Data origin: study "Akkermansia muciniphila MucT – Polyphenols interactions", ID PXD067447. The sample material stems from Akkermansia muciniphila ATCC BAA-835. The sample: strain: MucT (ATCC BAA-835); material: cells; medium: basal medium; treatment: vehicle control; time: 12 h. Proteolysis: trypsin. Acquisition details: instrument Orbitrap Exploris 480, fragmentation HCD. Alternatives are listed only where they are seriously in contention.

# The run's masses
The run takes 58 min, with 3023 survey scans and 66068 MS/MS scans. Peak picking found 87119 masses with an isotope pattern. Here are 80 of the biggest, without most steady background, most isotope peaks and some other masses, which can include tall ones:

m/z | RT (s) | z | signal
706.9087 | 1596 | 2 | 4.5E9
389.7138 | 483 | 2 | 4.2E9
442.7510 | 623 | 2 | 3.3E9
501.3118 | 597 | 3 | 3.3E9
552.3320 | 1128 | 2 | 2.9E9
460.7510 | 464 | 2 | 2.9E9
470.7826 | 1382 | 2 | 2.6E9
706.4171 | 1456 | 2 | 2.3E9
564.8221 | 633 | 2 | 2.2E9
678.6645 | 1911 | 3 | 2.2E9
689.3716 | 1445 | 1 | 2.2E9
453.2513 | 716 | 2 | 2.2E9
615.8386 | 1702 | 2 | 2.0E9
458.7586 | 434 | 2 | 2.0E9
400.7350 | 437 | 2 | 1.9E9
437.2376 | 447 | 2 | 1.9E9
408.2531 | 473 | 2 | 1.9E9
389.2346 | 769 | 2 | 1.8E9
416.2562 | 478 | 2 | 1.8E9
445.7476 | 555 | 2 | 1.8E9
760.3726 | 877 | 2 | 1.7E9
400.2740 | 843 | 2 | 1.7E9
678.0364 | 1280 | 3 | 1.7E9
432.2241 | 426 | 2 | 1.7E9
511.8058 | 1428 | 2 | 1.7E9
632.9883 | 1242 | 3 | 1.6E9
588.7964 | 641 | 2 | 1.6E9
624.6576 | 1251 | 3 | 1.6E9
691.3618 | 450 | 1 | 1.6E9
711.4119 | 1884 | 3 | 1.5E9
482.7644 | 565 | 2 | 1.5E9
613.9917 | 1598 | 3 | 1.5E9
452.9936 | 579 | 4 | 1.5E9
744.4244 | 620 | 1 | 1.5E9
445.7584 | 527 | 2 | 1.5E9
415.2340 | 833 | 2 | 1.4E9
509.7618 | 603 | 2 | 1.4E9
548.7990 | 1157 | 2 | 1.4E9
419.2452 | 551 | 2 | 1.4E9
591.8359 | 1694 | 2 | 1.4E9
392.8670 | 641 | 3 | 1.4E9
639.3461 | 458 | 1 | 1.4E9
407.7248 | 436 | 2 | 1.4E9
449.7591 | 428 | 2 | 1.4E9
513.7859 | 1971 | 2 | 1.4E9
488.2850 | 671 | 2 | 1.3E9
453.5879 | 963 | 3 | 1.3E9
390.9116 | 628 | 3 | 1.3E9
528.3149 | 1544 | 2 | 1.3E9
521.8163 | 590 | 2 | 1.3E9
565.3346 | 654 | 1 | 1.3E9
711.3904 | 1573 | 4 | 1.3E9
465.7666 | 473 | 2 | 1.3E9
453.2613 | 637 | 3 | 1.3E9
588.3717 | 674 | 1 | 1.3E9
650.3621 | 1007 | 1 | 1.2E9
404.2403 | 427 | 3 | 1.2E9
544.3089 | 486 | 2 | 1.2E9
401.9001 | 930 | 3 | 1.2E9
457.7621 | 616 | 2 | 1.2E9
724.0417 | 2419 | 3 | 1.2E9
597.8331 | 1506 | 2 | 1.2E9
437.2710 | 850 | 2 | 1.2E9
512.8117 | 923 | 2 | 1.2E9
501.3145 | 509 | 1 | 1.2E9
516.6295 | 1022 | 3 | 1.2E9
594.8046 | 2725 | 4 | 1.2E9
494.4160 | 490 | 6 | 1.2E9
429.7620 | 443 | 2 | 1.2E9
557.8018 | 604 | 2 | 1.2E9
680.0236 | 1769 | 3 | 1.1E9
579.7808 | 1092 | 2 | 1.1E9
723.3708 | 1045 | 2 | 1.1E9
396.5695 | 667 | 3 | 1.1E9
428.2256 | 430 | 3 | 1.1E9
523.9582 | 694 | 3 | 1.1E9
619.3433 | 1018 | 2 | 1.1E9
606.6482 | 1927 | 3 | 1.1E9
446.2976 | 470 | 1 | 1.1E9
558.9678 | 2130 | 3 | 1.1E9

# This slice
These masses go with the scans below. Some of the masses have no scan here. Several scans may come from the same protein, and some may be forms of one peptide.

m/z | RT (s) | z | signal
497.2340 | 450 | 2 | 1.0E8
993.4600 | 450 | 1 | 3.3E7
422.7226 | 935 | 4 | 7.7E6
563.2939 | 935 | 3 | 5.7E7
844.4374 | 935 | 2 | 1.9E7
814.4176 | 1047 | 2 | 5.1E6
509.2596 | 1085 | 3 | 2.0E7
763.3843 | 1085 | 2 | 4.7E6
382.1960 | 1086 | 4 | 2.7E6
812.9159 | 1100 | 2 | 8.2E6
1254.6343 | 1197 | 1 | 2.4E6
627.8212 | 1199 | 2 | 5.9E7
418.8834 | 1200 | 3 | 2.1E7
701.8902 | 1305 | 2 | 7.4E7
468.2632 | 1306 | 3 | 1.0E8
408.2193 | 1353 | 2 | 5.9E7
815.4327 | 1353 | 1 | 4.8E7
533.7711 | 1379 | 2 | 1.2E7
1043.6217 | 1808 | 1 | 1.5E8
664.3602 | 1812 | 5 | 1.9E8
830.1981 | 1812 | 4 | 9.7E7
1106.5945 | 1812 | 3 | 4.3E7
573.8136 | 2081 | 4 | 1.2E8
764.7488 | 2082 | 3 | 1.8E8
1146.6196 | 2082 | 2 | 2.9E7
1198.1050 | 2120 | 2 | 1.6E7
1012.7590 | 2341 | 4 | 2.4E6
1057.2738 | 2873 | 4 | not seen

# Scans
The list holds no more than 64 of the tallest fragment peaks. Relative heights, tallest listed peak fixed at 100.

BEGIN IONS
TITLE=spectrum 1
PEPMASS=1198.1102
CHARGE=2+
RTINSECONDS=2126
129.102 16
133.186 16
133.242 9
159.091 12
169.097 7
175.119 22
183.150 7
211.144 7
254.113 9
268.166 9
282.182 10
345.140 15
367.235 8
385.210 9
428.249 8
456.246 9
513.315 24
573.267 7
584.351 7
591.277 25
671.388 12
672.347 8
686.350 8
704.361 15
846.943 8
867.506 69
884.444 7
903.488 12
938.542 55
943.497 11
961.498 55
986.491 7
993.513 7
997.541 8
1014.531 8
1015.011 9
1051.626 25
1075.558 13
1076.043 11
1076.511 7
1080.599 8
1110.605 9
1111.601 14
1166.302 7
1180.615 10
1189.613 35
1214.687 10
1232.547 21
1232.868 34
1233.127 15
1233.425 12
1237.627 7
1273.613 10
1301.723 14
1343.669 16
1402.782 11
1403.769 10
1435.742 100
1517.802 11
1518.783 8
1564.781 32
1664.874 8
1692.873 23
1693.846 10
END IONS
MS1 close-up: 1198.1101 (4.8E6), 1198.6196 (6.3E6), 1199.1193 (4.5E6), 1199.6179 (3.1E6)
Suggested sequence: SSPIASTSFDTSYIAPVSAPAGLR [0.99]
Assigned peaks:
175.12  y(1)
513.32  y(5)
584.35  y(6)
671.39  y(7)
867.51  y(9)
938.54  y(10)
1051.63  y(11)
1214.69  y(12)
1301.72  y(13)
1402.78  y(14)
1517.80  y(15)
1664.87  y(16)
385.21  b(4)
456.25  b(5)
961.50  y(19)-H2O 2+
254.11  b(3)-H2O
428.25  a(5)
1189.61  p-NH3 2+
268.17  int(APV)
282.18  int(PIA)

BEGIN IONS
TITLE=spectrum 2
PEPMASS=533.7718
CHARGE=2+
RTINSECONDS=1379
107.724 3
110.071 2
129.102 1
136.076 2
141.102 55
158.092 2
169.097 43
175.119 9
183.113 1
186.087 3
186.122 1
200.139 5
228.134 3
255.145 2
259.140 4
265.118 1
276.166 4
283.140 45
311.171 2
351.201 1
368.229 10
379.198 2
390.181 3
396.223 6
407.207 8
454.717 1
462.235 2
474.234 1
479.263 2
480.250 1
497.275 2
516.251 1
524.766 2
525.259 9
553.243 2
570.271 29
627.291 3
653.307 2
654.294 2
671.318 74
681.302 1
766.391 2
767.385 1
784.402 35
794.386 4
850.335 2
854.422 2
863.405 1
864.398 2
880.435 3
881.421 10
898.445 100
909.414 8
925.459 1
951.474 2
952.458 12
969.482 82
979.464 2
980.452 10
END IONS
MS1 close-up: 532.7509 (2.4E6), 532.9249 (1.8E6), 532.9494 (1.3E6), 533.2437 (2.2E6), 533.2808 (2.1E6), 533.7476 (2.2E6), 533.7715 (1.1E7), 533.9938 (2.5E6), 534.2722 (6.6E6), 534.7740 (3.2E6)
Suggested sequence: PANLTYMTR [0.99]
Assigned peaks:
175.12  y(1)
276.17  y(2)
407.21  y(3)
570.27  y(4)
671.32  y(5)
784.40  y(6)
898.45  y(7)
969.48  y(8)
169.10  b(2)
283.14  b(3)
396.22  b(4)
497.28  b(5)
158.09  y(1)-NH3
259.14  y(2)-NH3
390.18  y(3)-NH3
553.24  y(4)-NH3
653.31  y(5)-H2O
654.29  y(5)-NH3
766.39  y(6)-H2O
880.44  y(7)-H2O
881.42  y(7)-NH3
951.47  y(8)-H2O
952.46  y(8)-NH3
379.20  b(4)-NH3
479.26  b(5)-H2O
480.25  b(5)-NH3
141.10  a(2)
255.15  a(3)
368.23  a(4)
524.77  p-H2O 2+
525.26  p-NH3 2+
186.09  int(AN)
200.14  int(NL-CO)
228.13  int(NL)
265.12  int(TY)
136.08  Imm-Y

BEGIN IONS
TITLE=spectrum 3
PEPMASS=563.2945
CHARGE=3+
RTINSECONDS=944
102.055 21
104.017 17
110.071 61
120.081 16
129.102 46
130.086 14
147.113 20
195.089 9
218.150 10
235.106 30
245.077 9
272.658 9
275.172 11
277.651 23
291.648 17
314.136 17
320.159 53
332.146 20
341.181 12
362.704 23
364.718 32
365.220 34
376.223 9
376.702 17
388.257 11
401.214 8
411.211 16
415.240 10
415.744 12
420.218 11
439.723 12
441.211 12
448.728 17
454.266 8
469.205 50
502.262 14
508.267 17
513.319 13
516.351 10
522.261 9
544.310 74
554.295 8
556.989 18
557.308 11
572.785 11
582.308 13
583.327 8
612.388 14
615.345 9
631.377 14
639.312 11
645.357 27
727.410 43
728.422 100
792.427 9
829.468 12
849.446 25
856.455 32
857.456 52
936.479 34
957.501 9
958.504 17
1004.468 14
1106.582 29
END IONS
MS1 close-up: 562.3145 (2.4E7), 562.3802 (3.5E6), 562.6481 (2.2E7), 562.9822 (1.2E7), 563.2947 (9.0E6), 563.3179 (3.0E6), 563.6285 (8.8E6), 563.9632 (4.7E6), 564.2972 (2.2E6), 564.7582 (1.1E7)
Suggested sequence: HGHHIGLSGFTPAGTAK [0.99]
Assigned peaks:
147.11  y(1)
218.15  y(2)
376.22  y(4)
544.31  y(6)
272.66  y(6) 2+
645.36  y(7)
792.43  y(8)
849.45  y(9)
936.48  y(10)
1106.58  y(12)
195.09  b(2)
332.15  b(3)
469.21  b(4)
235.11  b(4) 2+
291.65  b(5) 2+
639.31  b(6)
320.16  b(6) 2+
376.70  b(7) 2+
420.22  b(8) 2+
448.73  b(9) 2+
522.26  b(10) 2+
572.79  b(11) 2+
129.10  y(1)-H2O
130.09  y(1)-NH3
314.14  b(3)-H2O
411.21  b(8)-H2O 2+
439.72  b(9)-H2O 2+
441.21  a(4)
110.07  Imm-H
120.08  Imm-F
Further peaks fit a co-eluting peptide: GVRVTVDETPDKIGAK [z=3] - y(3) 275.17, y(4) 388.26, y(5) 516.35, y(6) 631.38, b(7) 727.41, b(8) 856.46, b(9) 957.50

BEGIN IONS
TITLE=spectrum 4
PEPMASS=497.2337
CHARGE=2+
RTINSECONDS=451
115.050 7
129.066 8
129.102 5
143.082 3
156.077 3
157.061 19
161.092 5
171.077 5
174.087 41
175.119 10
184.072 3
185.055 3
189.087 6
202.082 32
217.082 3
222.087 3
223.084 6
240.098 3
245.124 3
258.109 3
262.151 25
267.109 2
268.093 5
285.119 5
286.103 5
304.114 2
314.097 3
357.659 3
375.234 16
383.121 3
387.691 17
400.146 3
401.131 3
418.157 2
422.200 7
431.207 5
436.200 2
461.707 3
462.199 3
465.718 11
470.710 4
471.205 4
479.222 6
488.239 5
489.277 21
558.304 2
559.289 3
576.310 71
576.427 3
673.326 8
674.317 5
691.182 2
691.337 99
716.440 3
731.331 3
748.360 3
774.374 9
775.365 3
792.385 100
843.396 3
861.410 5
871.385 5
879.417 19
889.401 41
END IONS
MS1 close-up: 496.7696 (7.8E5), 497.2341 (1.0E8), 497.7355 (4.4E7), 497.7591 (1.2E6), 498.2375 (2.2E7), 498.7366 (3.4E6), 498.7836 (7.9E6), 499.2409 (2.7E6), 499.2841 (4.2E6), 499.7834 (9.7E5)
Suggested sequence: NSTDSNISR [0.99]
Assigned peaks:
175.12  y(1)
262.15  y(2)
375.23  y(3)
489.28  y(4)
576.31  y(5)
691.34  y(6)
792.39  y(7)
879.42  y(8)
202.08  b(2)
418.16  b(4)
245.12  y(2)-NH3
558.30  y(5)-H2O
673.33  y(6)-H2O
674.32  y(6)-NH3
774.37  y(7)-H2O
775.37  y(7)-NH3
387.69  y(7)-H2O 2+
861.41  y(8)-H2O
431.21  y(8)-H2O 2+
184.07  b(2)-H2O
185.06  b(2)-NH3
285.12  b(3)-H2O
286.10  b(3)-NH3
400.15  b(4)-H2O
401.13  b(4)-NH3
174.09  a(2)
161.09  int(ST-CO)
171.08  int(ST-H2O)
189.09  int(ST)
217.08  int(TD)
304.11  int(STD)

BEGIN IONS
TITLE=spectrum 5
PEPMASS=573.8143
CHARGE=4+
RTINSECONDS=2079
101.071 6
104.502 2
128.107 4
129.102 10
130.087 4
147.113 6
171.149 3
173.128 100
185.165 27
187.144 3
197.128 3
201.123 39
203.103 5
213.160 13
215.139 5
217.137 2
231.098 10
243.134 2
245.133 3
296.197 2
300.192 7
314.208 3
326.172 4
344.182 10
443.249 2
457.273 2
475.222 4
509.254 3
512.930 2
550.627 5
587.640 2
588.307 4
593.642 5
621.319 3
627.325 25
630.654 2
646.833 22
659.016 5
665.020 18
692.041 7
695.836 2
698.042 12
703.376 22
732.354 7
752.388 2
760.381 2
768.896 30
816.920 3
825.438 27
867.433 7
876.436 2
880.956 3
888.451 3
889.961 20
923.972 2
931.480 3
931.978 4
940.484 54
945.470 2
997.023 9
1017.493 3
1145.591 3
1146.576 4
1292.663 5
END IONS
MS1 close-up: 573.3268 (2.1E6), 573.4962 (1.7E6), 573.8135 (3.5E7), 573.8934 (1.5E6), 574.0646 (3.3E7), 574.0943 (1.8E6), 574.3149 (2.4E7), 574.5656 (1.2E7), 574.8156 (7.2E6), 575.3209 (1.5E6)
Suggested sequence: TVVLTELMIFKERPGAASSDK [0.99]
Assigned peaks:
147.11  y(1)
732.35  y(8)
888.45  y(9)
1017.49  y(10)
509.25  y(10) 2+
1145.59  y(11)
1292.66  y(12)
646.83  y(12) 2+
703.38  y(13) 2+
768.90  y(14) 2+
512.93  y(14) 3+
825.44  y(15) 2+
550.63  y(15) 3+
889.96  y(16) 2+
593.64  y(16) 3+
940.48  y(17) 2+
627.33  y(17) 3+
997.02  y(18) 2+
665.02  y(18) 3+
698.04  y(19) 3+
201.12  b(2)
300.19  b(3)
129.10  y(1)-H2O
130.09  y(1)-NH3
760.38  y(14)-NH3 2+
816.92  y(15)-NH3 2+
880.96  y(16)-H2O 2+
931.48  y(17)-H2O 2+
931.98  y(17)-NH3 2+
173.13  a(2)
185.17  int(VL-CO)
187.14  int(LT-CO)
197.13  int(LT-H2O)
203.10  int(TE-CO)
213.16  int(VL)
215.14  int(LT)
217.14  int(LM-CO)
231.10  int(TE)
243.13  int(EL)
245.13  int(LM)
296.20  int(VLT-H2O)
314.21  int(VLT)
326.17  int(LTE-H2O)
344.18  int(LTE)
443.25  int(VLTE)
475.22  int(TELM)

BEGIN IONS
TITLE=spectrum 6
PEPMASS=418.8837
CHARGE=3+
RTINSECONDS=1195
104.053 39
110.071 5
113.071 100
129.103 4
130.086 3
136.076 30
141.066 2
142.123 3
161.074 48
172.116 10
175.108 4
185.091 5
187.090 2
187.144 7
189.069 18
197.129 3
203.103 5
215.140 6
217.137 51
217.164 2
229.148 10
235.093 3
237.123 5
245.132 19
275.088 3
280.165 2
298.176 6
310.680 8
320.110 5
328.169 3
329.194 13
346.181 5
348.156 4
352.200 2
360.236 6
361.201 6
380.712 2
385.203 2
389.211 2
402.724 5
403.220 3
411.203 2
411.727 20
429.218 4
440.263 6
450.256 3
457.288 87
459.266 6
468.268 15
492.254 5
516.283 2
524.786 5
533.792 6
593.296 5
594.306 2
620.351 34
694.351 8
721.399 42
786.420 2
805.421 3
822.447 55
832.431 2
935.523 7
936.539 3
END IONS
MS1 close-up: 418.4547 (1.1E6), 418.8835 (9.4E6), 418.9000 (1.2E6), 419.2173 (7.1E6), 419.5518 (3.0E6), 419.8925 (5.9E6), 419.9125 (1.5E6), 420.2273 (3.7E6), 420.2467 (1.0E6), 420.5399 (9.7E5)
Suggested sequence: GMMLTTYPGRK [0.99]
Assigned peaks:
360.24  y(3)
457.29  y(4)
229.15  y(4) 2+
620.35  y(5)
310.68  y(5) 2+
721.40  y(6)
361.20  y(6) 2+
822.45  y(7)
411.73  y(7) 2+
935.52  y(8)
468.27  y(8) 2+
533.79  y(9) 2+
189.07  b(2)
320.11  b(3)
129.10  y(1)-H2O
130.09  y(1)-NH3
440.26  y(4)-NH3
352.20  y(6)-H2O 2+
805.42  y(7)-NH3
402.72  y(7)-H2O 2+
459.27  y(8)-H2O 2+
524.79  y(9)-H2O 2+
161.07  a(2)
175.11  int(TT-CO)
185.09  int(TT-H2O)
187.14  int(LT-CO)
197.13  int(LT-H2O)
203.10  int(TT)
215.14  int(LT)
217.14  int(ML-CO)
245.13  int(ML)
328.17  int(MLT-H2O)
346.18  int(MLT)
104.05  Imm-M
136.08  Imm-Y

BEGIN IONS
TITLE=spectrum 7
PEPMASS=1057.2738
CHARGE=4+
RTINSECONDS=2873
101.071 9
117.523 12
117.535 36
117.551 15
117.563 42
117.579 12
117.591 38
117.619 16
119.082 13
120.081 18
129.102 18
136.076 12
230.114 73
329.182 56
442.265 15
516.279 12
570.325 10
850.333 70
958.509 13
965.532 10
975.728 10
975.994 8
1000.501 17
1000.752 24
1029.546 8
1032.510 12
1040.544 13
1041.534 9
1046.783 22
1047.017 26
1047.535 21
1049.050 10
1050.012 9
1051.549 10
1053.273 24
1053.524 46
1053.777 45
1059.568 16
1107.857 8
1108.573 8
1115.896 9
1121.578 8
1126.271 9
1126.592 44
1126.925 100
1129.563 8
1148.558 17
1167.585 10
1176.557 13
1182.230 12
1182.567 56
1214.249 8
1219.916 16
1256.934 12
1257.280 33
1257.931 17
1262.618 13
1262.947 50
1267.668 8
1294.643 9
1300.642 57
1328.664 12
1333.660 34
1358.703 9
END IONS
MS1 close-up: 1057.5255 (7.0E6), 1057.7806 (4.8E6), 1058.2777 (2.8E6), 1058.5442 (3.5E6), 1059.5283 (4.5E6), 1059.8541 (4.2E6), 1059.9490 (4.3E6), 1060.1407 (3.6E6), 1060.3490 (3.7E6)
Suggested sequence: no peptide assigned

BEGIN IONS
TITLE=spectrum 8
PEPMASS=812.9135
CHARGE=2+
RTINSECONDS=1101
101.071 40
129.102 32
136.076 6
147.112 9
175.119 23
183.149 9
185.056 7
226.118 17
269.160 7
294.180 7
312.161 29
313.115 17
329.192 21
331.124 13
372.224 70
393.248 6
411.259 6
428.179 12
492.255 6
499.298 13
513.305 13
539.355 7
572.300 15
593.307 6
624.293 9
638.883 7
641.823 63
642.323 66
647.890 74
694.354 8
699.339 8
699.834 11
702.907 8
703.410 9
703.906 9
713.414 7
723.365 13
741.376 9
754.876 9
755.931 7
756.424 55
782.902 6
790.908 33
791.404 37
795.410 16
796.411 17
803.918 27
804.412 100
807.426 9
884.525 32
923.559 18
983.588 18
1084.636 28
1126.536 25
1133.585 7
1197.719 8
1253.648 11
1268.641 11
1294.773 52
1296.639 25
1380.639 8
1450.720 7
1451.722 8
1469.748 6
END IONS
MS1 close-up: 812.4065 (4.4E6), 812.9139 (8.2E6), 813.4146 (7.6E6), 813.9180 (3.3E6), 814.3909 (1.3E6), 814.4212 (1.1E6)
Suggested sequence: VKDRGMMLTTYPGR [0.90]
Assigned peaks:
175.12  y(1)
329.19  y(3)
492.26  y(4)
593.31  y(5)
694.35  y(6)
807.43  y(7)
1126.54  y(10)
641.82  y(11) 2+
699.34  y(12) 2+
499.30  b(4)
1133.59  b(10)
1296.64  b(11)
1450.72  b(13)
312.16  y(3)-NH3
1380.64  y(12)-NH3
754.88  y(13)-NH3 2+
1268.64  a(11)
803.92  p-H2O 2+
804.41  p-NH3 2+
136.08  Imm-Y
642.32  y(11) 2+ isotope
1451.72  b(13) isotope
Further peaks fit a co-eluting peptide: DSQPLTVKPSSLPQK [z=2] - y(1) 147.11, b(3) 331.12, y(3) 372.22, b(4) 428.18, b(7) 741.38, y(7) 756.42, y(8) 884.53, y(9) 983.59, y(10) 1084.64, y(11) 1197.72, y(12) 1294.77

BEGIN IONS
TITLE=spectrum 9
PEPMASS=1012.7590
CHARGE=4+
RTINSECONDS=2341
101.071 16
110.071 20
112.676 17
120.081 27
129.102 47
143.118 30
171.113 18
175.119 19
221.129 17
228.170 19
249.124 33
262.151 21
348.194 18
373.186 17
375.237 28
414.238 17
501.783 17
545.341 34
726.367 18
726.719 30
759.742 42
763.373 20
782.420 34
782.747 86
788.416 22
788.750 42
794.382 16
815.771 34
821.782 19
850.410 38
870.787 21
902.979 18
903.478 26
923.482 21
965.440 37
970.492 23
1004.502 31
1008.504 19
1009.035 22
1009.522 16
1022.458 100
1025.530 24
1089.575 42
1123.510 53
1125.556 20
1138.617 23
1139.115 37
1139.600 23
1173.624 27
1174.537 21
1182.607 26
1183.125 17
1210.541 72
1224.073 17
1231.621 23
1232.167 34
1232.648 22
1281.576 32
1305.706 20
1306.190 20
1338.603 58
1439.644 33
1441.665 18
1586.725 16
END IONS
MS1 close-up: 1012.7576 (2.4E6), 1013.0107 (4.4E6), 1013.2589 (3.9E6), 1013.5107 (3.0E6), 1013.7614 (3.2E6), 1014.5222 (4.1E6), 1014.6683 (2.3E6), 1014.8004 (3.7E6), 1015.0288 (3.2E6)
Suggested sequence: AVTAALAKIAEAEHEKGNPFQVSVFTGASTGDSCDGILSR [0.90]
Assigned peaks:
175.12  y(1)
262.15  y(2)
375.24  y(3)
545.34  y(5)
763.37  y(7)
850.41  y(8)
965.44  y(9)
1022.46  y(10)
1123.51  y(11)
1210.54  y(12)
1281.58  y(13)
1338.60  y(14)
1439.64  y(15)
1586.73  y(16)
171.11  b(2)
414.24  b(5)
902.98  b(18) 2+
1138.62  b(22) 2+
788.42  b(23) 3+
1009.52  b(30) 3+
373.19  y(7)-H2O 2+
1173.62  b(23)-NH3 2+
143.12  a(2)
1008.50  p-NH3 4+
221.13  int(FT-CO)
249.12  int(FT)
348.19  int(VFT)
101.07  Imm-Q
110.07  Imm-H
120.08  Imm-F
788.75  b(23) 3+ isotope
903.48  b(18) 2+ isotope
1139.12  b(22) 2+ isotope

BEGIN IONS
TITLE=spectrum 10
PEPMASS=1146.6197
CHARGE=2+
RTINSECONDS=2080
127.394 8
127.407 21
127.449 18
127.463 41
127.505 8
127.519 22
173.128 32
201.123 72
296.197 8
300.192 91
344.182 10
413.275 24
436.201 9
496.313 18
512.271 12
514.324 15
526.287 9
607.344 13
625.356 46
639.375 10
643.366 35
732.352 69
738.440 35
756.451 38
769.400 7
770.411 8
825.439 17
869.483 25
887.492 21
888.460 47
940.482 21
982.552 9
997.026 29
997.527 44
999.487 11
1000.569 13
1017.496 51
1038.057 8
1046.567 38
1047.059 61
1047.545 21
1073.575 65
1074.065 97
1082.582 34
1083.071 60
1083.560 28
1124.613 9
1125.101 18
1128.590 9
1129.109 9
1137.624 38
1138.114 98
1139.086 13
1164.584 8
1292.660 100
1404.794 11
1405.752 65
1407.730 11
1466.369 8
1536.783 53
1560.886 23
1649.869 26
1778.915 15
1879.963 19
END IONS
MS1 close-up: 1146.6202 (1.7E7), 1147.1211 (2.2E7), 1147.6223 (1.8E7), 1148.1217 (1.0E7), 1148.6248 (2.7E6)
The same neutral mass as scan 5, at another charge and at about the same time. Recurring here: scan 5's b(3), y(8), y(9), y(10), y(12), y(15) 2+, y(17) 2+ and y(18) 2+.
Suggested sequence: TVVLTELMIFKERPGAASSDK [0.99]
Assigned peaks:
436.20  y(4)
732.35  y(8)
888.46  y(9)
1017.50  y(10)
1292.66  y(12)
1405.75  y(13)
1536.78  y(14)
1649.87  y(15)
825.44  y(15) 2+
1778.92  y(16)
1879.96  y(17)
940.48  y(17) 2+
997.03  y(18) 2+
1046.57  y(19) 2+
201.12  b(2)
300.19  b(3)
413.28  b(4)
514.32  b(5)
643.37  b(6)
756.45  b(7)
887.49  b(8)
1000.57  b(9)
1404.79  b(12)
1560.89  b(13)
999.49  y(10)-H2O
496.31  b(5)-H2O
625.36  b(6)-H2O
738.44  b(7)-H2O
869.48  b(8)-H2O
173.13  a(2)
1138.11  p-NH3 2+
344.18  int(LTE)
997.53  y(18) 2+ isotope

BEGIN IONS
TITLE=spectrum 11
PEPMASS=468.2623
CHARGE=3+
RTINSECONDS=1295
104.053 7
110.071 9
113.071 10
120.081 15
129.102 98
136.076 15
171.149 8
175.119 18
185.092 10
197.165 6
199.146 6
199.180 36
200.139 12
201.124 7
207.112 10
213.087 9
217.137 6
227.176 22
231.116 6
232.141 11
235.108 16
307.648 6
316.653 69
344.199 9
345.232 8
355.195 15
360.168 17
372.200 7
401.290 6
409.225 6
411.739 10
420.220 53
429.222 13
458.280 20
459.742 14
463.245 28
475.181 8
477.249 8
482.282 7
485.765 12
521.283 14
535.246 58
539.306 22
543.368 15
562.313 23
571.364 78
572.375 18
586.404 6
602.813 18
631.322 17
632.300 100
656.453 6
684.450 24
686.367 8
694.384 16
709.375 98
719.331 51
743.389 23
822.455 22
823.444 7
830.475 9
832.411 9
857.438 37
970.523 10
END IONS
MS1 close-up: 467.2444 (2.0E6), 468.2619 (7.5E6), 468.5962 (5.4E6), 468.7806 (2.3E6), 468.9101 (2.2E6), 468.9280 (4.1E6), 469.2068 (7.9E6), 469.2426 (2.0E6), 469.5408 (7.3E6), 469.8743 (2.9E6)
Suggested sequence: KVVMIISPDSTGR [0.99]
Assigned peaks:
175.12  y(1)
232.14  y(2)
420.22  y(4)
535.25  y(5)
632.30  y(6)
316.65  y(6) 2+
719.33  y(7)
360.17  y(7) 2+
832.41  y(8)
458.28  b(4)
571.36  b(5)
684.45  b(6)
307.65  y(6)-H2O 2+
543.37  a(5)
656.45  a(6)
344.20  int(VMI)
104.05  Imm-M

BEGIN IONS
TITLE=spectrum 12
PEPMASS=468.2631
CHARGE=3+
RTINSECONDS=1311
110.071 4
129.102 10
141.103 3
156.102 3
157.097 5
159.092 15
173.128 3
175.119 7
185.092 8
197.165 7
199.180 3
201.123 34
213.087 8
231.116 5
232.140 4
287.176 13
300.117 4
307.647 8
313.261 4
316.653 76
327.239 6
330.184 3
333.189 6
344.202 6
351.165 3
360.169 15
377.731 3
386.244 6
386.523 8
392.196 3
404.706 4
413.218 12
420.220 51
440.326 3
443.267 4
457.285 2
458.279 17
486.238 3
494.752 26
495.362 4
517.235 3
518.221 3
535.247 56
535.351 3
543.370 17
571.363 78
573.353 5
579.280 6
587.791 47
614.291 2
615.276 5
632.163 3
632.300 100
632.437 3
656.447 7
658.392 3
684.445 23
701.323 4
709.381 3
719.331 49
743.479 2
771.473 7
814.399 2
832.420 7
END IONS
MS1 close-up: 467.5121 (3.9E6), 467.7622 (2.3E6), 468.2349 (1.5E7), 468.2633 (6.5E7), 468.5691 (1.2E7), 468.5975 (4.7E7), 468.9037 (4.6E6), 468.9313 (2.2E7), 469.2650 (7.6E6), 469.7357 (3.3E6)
The same precursor as scan 11 and at about the same time. Shared peaks include scan 11's y(2), y(4), y(5), y(6), y(6) 2+, y(7), y(7) 2+ and y(8).
Suggested sequence: KVVMIISPDSTGR [0.99]
Assigned peaks:
175.12  y(1)
232.14  y(2)
333.19  y(3)
420.22  y(4)
535.25  y(5)
632.30  y(6)
316.65  y(6) 2+
719.33  y(7)
360.17  y(7) 2+
832.42  y(8)
327.24  b(3)
458.28  b(4)
571.36  b(5)
684.45  b(6)
771.47  b(7)
386.24  b(7) 2+
517.24  y(5)-H2O
518.22  y(5)-NH3
614.29  y(6)-H2O
615.28  y(6)-NH3
307.65  y(6)-H2O 2+
701.32  y(7)-H2O
351.17  y(7)-H2O 2+
814.40  y(8)-H2O
377.73  b(7)-NH3 2+
543.37  a(5)
743.48  a(7)
157.10  int(SP-CO)
173.13  int(IS-CO)
185.09  int(SP)
201.12  int(IS)
213.09  int(PD)
231.12  int(VM)
300.12  int(SPD)
330.18  int(VVM)
344.20  int(VMI)
443.27  int(VVMI)
457.29  int(VMII)

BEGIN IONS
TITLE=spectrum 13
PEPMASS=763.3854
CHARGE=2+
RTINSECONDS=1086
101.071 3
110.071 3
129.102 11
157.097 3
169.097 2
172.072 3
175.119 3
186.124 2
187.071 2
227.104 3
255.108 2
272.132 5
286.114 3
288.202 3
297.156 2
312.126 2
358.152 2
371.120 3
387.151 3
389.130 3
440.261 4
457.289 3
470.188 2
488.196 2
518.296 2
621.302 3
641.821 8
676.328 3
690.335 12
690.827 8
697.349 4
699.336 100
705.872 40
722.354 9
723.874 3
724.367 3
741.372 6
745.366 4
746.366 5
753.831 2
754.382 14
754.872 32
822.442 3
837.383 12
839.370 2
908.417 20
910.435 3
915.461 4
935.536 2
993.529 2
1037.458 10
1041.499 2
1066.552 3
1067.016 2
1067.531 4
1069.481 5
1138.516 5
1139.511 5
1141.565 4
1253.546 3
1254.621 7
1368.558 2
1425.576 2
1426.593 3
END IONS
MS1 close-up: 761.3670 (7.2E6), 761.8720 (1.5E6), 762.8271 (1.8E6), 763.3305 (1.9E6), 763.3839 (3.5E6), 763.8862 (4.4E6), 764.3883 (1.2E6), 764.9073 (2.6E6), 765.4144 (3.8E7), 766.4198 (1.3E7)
Compared with scan 6, the neutral mass is about 271.13 Da heavier. The peaks in common include scan 6's y(4), y(7) and y(8).
Suggested sequence: DRGMMLTTYPGRK [0.99]
Assigned peaks:
457.29  y(4)
822.44  y(7)
935.54  y(8)
1066.55  y(9)
1254.62  y(11)
705.87  y(12) 2+
272.13  b(2)
1069.48  b(9)
690.34  b(12) 2+
129.10  y(1)-H2O
440.26  y(4)-NH3
697.35  y(12)-NH3 2+
255.11  b(2)-NH3
312.13  b(3)-NH3
754.38  p-H2O 2+
754.87  p-NH3 2+
Further peaks fit a co-eluting peptide: VGDDTEADTCTEIR [z=2] - b(2) 157.10, y(1) 175.12, y(2) 288.20, b(4) 387.15, b(5) 488.20, y(4) 518.30, y(5) 621.30, y(6) 722.35, y(7) 837.38, y(8) 908.42, y(9) 1037.46, y(12) 1368.56, y(13) 1425.58

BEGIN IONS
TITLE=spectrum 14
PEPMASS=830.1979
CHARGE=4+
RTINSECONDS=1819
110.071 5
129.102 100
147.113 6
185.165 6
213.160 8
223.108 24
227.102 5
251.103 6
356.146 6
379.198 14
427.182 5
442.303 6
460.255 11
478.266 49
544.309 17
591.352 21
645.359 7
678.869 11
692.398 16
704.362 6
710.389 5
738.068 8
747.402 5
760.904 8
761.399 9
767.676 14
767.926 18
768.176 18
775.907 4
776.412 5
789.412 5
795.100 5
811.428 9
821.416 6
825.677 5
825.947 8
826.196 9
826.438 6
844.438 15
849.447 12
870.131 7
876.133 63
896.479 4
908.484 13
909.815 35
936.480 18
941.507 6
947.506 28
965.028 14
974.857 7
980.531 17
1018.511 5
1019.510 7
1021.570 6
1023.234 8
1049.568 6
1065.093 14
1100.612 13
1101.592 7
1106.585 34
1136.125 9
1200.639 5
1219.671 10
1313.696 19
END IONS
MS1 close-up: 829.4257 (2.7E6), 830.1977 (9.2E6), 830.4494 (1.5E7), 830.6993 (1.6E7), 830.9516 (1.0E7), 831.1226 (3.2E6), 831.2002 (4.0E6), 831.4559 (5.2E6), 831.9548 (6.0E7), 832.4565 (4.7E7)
Relative to scan 3, the neutral mass is about 1629.90 Da heavier. Shared peaks include that scan's y(1), y(6), y(7), y(9), y(10) and y(12).
Suggested sequence: SYKVLTPEEAASLIKHGHHIGLSGFTPAGTAK [0.99]
Assigned peaks:
147.11  y(1)
544.31  y(6)
645.36  y(7)
849.45  y(9)
936.48  y(10)
1049.57  y(11)
1106.59  y(12)
1219.67  y(13)
678.87  y(14) 2+
747.40  y(15) 2+
775.91  y(16) 2+
844.44  y(17) 2+
908.48  y(18) 2+
965.03  y(19) 2+
1021.57  y(20) 2+
1065.09  y(21) 2+
710.39  y(21) 3+
1100.61  y(22) 2+
1136.13  y(23) 2+
1200.64  y(24) 2+
1313.70  y(26) 2+
876.13  y(26) 3+
909.82  y(27) 3+
947.51  y(28) 3+
980.53  y(29) 3+
1023.23  y(30) 3+
767.68  y(30) 4+
251.10  b(2)
379.20  b(3)
478.27  b(4)
591.35  b(5)
692.40  b(6)
738.07  b(20) 3+
129.10  y(1)-H2O
460.26  b(4)-H2O
223.11  a(2)
825.95  p-NH3 4+
185.17  int(VL-CO)
213.16  int(VL)
227.10  int(PE)
356.15  int(PEE)
427.18  int(PEEA)
442.30  int(KVLT)
110.07  Imm-H
767.93  y(30) 4+ isotope
768.18  y(30) 4+ 2nd isotope
776.41  y(16) 2+ isotope
826.20  p-NH3 4+ isotope

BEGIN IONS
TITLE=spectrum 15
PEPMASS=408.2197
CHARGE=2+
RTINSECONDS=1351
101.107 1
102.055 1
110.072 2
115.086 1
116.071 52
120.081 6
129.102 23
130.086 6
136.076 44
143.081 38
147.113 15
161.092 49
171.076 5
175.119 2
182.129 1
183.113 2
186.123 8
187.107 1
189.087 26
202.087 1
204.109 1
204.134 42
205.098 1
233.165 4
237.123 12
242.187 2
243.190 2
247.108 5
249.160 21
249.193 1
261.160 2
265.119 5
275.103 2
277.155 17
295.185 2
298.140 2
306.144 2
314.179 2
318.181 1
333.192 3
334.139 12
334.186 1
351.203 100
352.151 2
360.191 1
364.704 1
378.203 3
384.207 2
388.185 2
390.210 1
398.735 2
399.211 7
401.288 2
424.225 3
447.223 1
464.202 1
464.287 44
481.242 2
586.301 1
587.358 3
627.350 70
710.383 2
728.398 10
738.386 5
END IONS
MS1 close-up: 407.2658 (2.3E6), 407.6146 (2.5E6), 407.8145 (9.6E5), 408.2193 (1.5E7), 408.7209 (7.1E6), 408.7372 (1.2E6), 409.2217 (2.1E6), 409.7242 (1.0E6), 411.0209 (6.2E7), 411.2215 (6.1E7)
Suggested sequence: STYIFGK [0.99]
Assigned peaks:
147.11  y(1)
204.13  y(2)
351.20  y(3)
464.29  y(4)
627.35  y(5)
314.18  y(5) 2+
728.40  y(6)
364.70  y(6) 2+
189.09  b(2)
352.15  b(3)
129.10  y(1)-H2O
130.09  y(1)-NH3
186.12  y(2)-H2O
187.11  y(2)-NH3
333.19  y(3)-H2O
710.38  y(6)-H2O
171.08  b(2)-H2O
334.14  b(3)-H2O
447.22  b(4)-H2O
161.09  a(2)
399.21  p-H2O 2+
205.10  int(FG)
233.17  int(IF-CO)
237.12  int(TY-CO)
247.11  int(TY-H2O)
249.16  int(YI-CO)
261.16  int(IF)
265.12  int(TY)
277.16  int(YI)
318.18  int(IFG)
360.19  int(TYI-H2O)
378.20  int(TYI)
424.23  int(YIF)
481.24  int(YIFG)
101.11  Imm-K
120.08  Imm-F
136.08  Imm-Y

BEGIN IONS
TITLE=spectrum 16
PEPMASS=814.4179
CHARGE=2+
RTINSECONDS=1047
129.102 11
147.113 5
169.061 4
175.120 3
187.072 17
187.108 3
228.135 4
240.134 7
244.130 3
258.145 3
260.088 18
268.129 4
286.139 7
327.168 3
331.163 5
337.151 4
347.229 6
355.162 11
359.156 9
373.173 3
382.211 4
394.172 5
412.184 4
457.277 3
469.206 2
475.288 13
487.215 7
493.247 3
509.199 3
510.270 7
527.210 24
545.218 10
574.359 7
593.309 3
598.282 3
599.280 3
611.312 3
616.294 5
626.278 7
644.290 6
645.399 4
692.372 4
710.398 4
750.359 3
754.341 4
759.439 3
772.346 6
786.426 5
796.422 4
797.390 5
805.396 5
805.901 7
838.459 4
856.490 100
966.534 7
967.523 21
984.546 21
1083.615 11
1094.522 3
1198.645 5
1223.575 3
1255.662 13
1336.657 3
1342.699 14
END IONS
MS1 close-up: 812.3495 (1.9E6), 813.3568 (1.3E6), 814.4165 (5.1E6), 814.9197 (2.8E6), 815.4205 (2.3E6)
Suggested sequence: EGVSGDVQPNAVQTVK [0.99]
Assigned peaks:
147.11  y(1)
347.23  y(3)
475.29  y(4)
574.36  y(5)
645.40  y(6)
759.44  y(7)
856.49  y(8)
984.55  y(9)
1083.62  y(10)
1198.65  y(11)
1255.66  y(12)
1342.70  y(13)
187.07  b(2)
286.14  b(3)
373.17  b(4)
545.22  b(6)
644.29  b(7)
772.35  b(8)
129.10  y(1)-H2O
457.28  y(4)-H2O
966.53  y(9)-H2O
967.52  y(9)-NH3
169.06  b(2)-H2O
268.13  b(3)-H2O
355.16  b(4)-H2O
412.18  b(5)-H2O
527.21  b(6)-H2O
626.28  b(7)-H2O
754.34  b(8)-H2O
258.15  a(3)
616.29  a(7)
805.90  p-NH3 2+
187.11  int(VS)
228.14  int(VQ)
244.13  int(GVS)
260.09  int(SGD)
359.16  int(VSGD)
382.21  int(PNAV)
510.27  int(PNAVQ)
611.31  int(PNAVQT)

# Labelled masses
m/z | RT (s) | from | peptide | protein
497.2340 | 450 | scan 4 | NSTDSNISR | Uncharacterized protein (B2ULX4)
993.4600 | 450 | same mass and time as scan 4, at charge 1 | NSTDSNISR | Uncharacterized protein (B2ULX4)
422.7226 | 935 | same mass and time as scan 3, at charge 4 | HGHHIGLSGFTPAGTAK | Succinate CoA transferase (B2UMA1)
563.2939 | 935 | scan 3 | HGHHIGLSGFTPAGTAK | Succinate CoA transferase (B2UMA1)
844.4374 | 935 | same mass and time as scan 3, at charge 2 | HGHHIGLSGFTPAGTAK | Succinate CoA transferase (B2UMA1)
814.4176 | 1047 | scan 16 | EGVSGDVQPNAVQTVK | Sulfatase (B2UQQ0)
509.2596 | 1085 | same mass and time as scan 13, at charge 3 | DRGMMLTTYPGRK | Uncharacterized protein (B2ULX4)
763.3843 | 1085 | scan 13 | DRGMMLTTYPGRK | Uncharacterized protein (B2ULX4)
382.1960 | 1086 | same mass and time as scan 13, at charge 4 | DRGMMLTTYPGRK | Uncharacterized protein (B2ULX4)
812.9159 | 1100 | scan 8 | VKDRGMMLTTYPGR | Uncharacterized protein (B2ULX4)
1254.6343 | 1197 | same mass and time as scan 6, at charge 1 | GMMLTTYPGRK | Uncharacterized protein (B2ULX4)
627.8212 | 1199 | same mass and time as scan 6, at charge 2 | GMMLTTYPGRK | Uncharacterized protein (B2ULX4)
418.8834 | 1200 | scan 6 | GMMLTTYPGRK | Uncharacterized protein (B2ULX4)
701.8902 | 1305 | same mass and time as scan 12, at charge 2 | KVVMIISPDSTGR | Uncharacterized protein (B2ULX4)
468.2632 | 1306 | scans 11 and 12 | KVVMIISPDSTGR | Uncharacterized protein (B2ULX4)
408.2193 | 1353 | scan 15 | STYIFGK | Uncharacterized protein (B2ULX4)
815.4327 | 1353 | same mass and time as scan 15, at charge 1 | STYIFGK | Uncharacterized protein (B2ULX4)
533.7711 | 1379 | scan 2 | PANLTYMTR | Uncharacterized protein (B2ULX4)
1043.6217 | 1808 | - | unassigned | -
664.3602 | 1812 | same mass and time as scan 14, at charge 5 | SYKVLTPEEAASLIKHGHHIGLSGFTPAGTAK | Succinate CoA transferase (B2UMA1)
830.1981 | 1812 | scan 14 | SYKVLTPEEAASLIKHGHHIGLSGFTPAGTAK | Succinate CoA transferase (B2UMA1)
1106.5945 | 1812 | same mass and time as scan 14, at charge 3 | SYKVLTPEEAASLIKHGHHIGLSGFTPAGTAK | Succinate CoA transferase (B2UMA1)
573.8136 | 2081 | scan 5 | TVVLTELMIFKERPGAASSDK | Uncharacterized protein (B2ULX4)
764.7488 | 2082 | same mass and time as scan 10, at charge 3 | TVVLTELMIFKERPGAASSDK | Uncharacterized protein (B2ULX4)
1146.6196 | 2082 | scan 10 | TVVLTELMIFKERPGAASSDK | Uncharacterized protein (B2ULX4)
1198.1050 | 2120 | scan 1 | SSPIASTSFDTSYIAPVSAPAGLR | Sulfatase (B2UQQ0)
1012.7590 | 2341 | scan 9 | AVTAALAKIAEAEHEKGNPFQVSVFTGASTGDSCDGILSR | Succinate CoA transferase (B2UMA1)
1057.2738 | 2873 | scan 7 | unassigned | -

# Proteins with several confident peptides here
- Scans 1 and 16: 2 peptides of Sulfatase (Amuc_0953, B2UQQ0). These scans cover residues 1008-1031 and 1137-1152 of its 1414 residues.
- Scans 2, 4, 5, 6, 8, 10, 11, 12, 13 and 15: 8 peptides of Uncharacterized protein (Amuc_0174, B2ULX4). These scans cover residues 203-218, 221-229 and 238-285 of its 285 residues.
- Scans 3, 9 and 14: 3 peptides of Succinate CoA transferase (Amuc_0206, B2UMA1). These scans cover residues 2-73 of its 498 residues.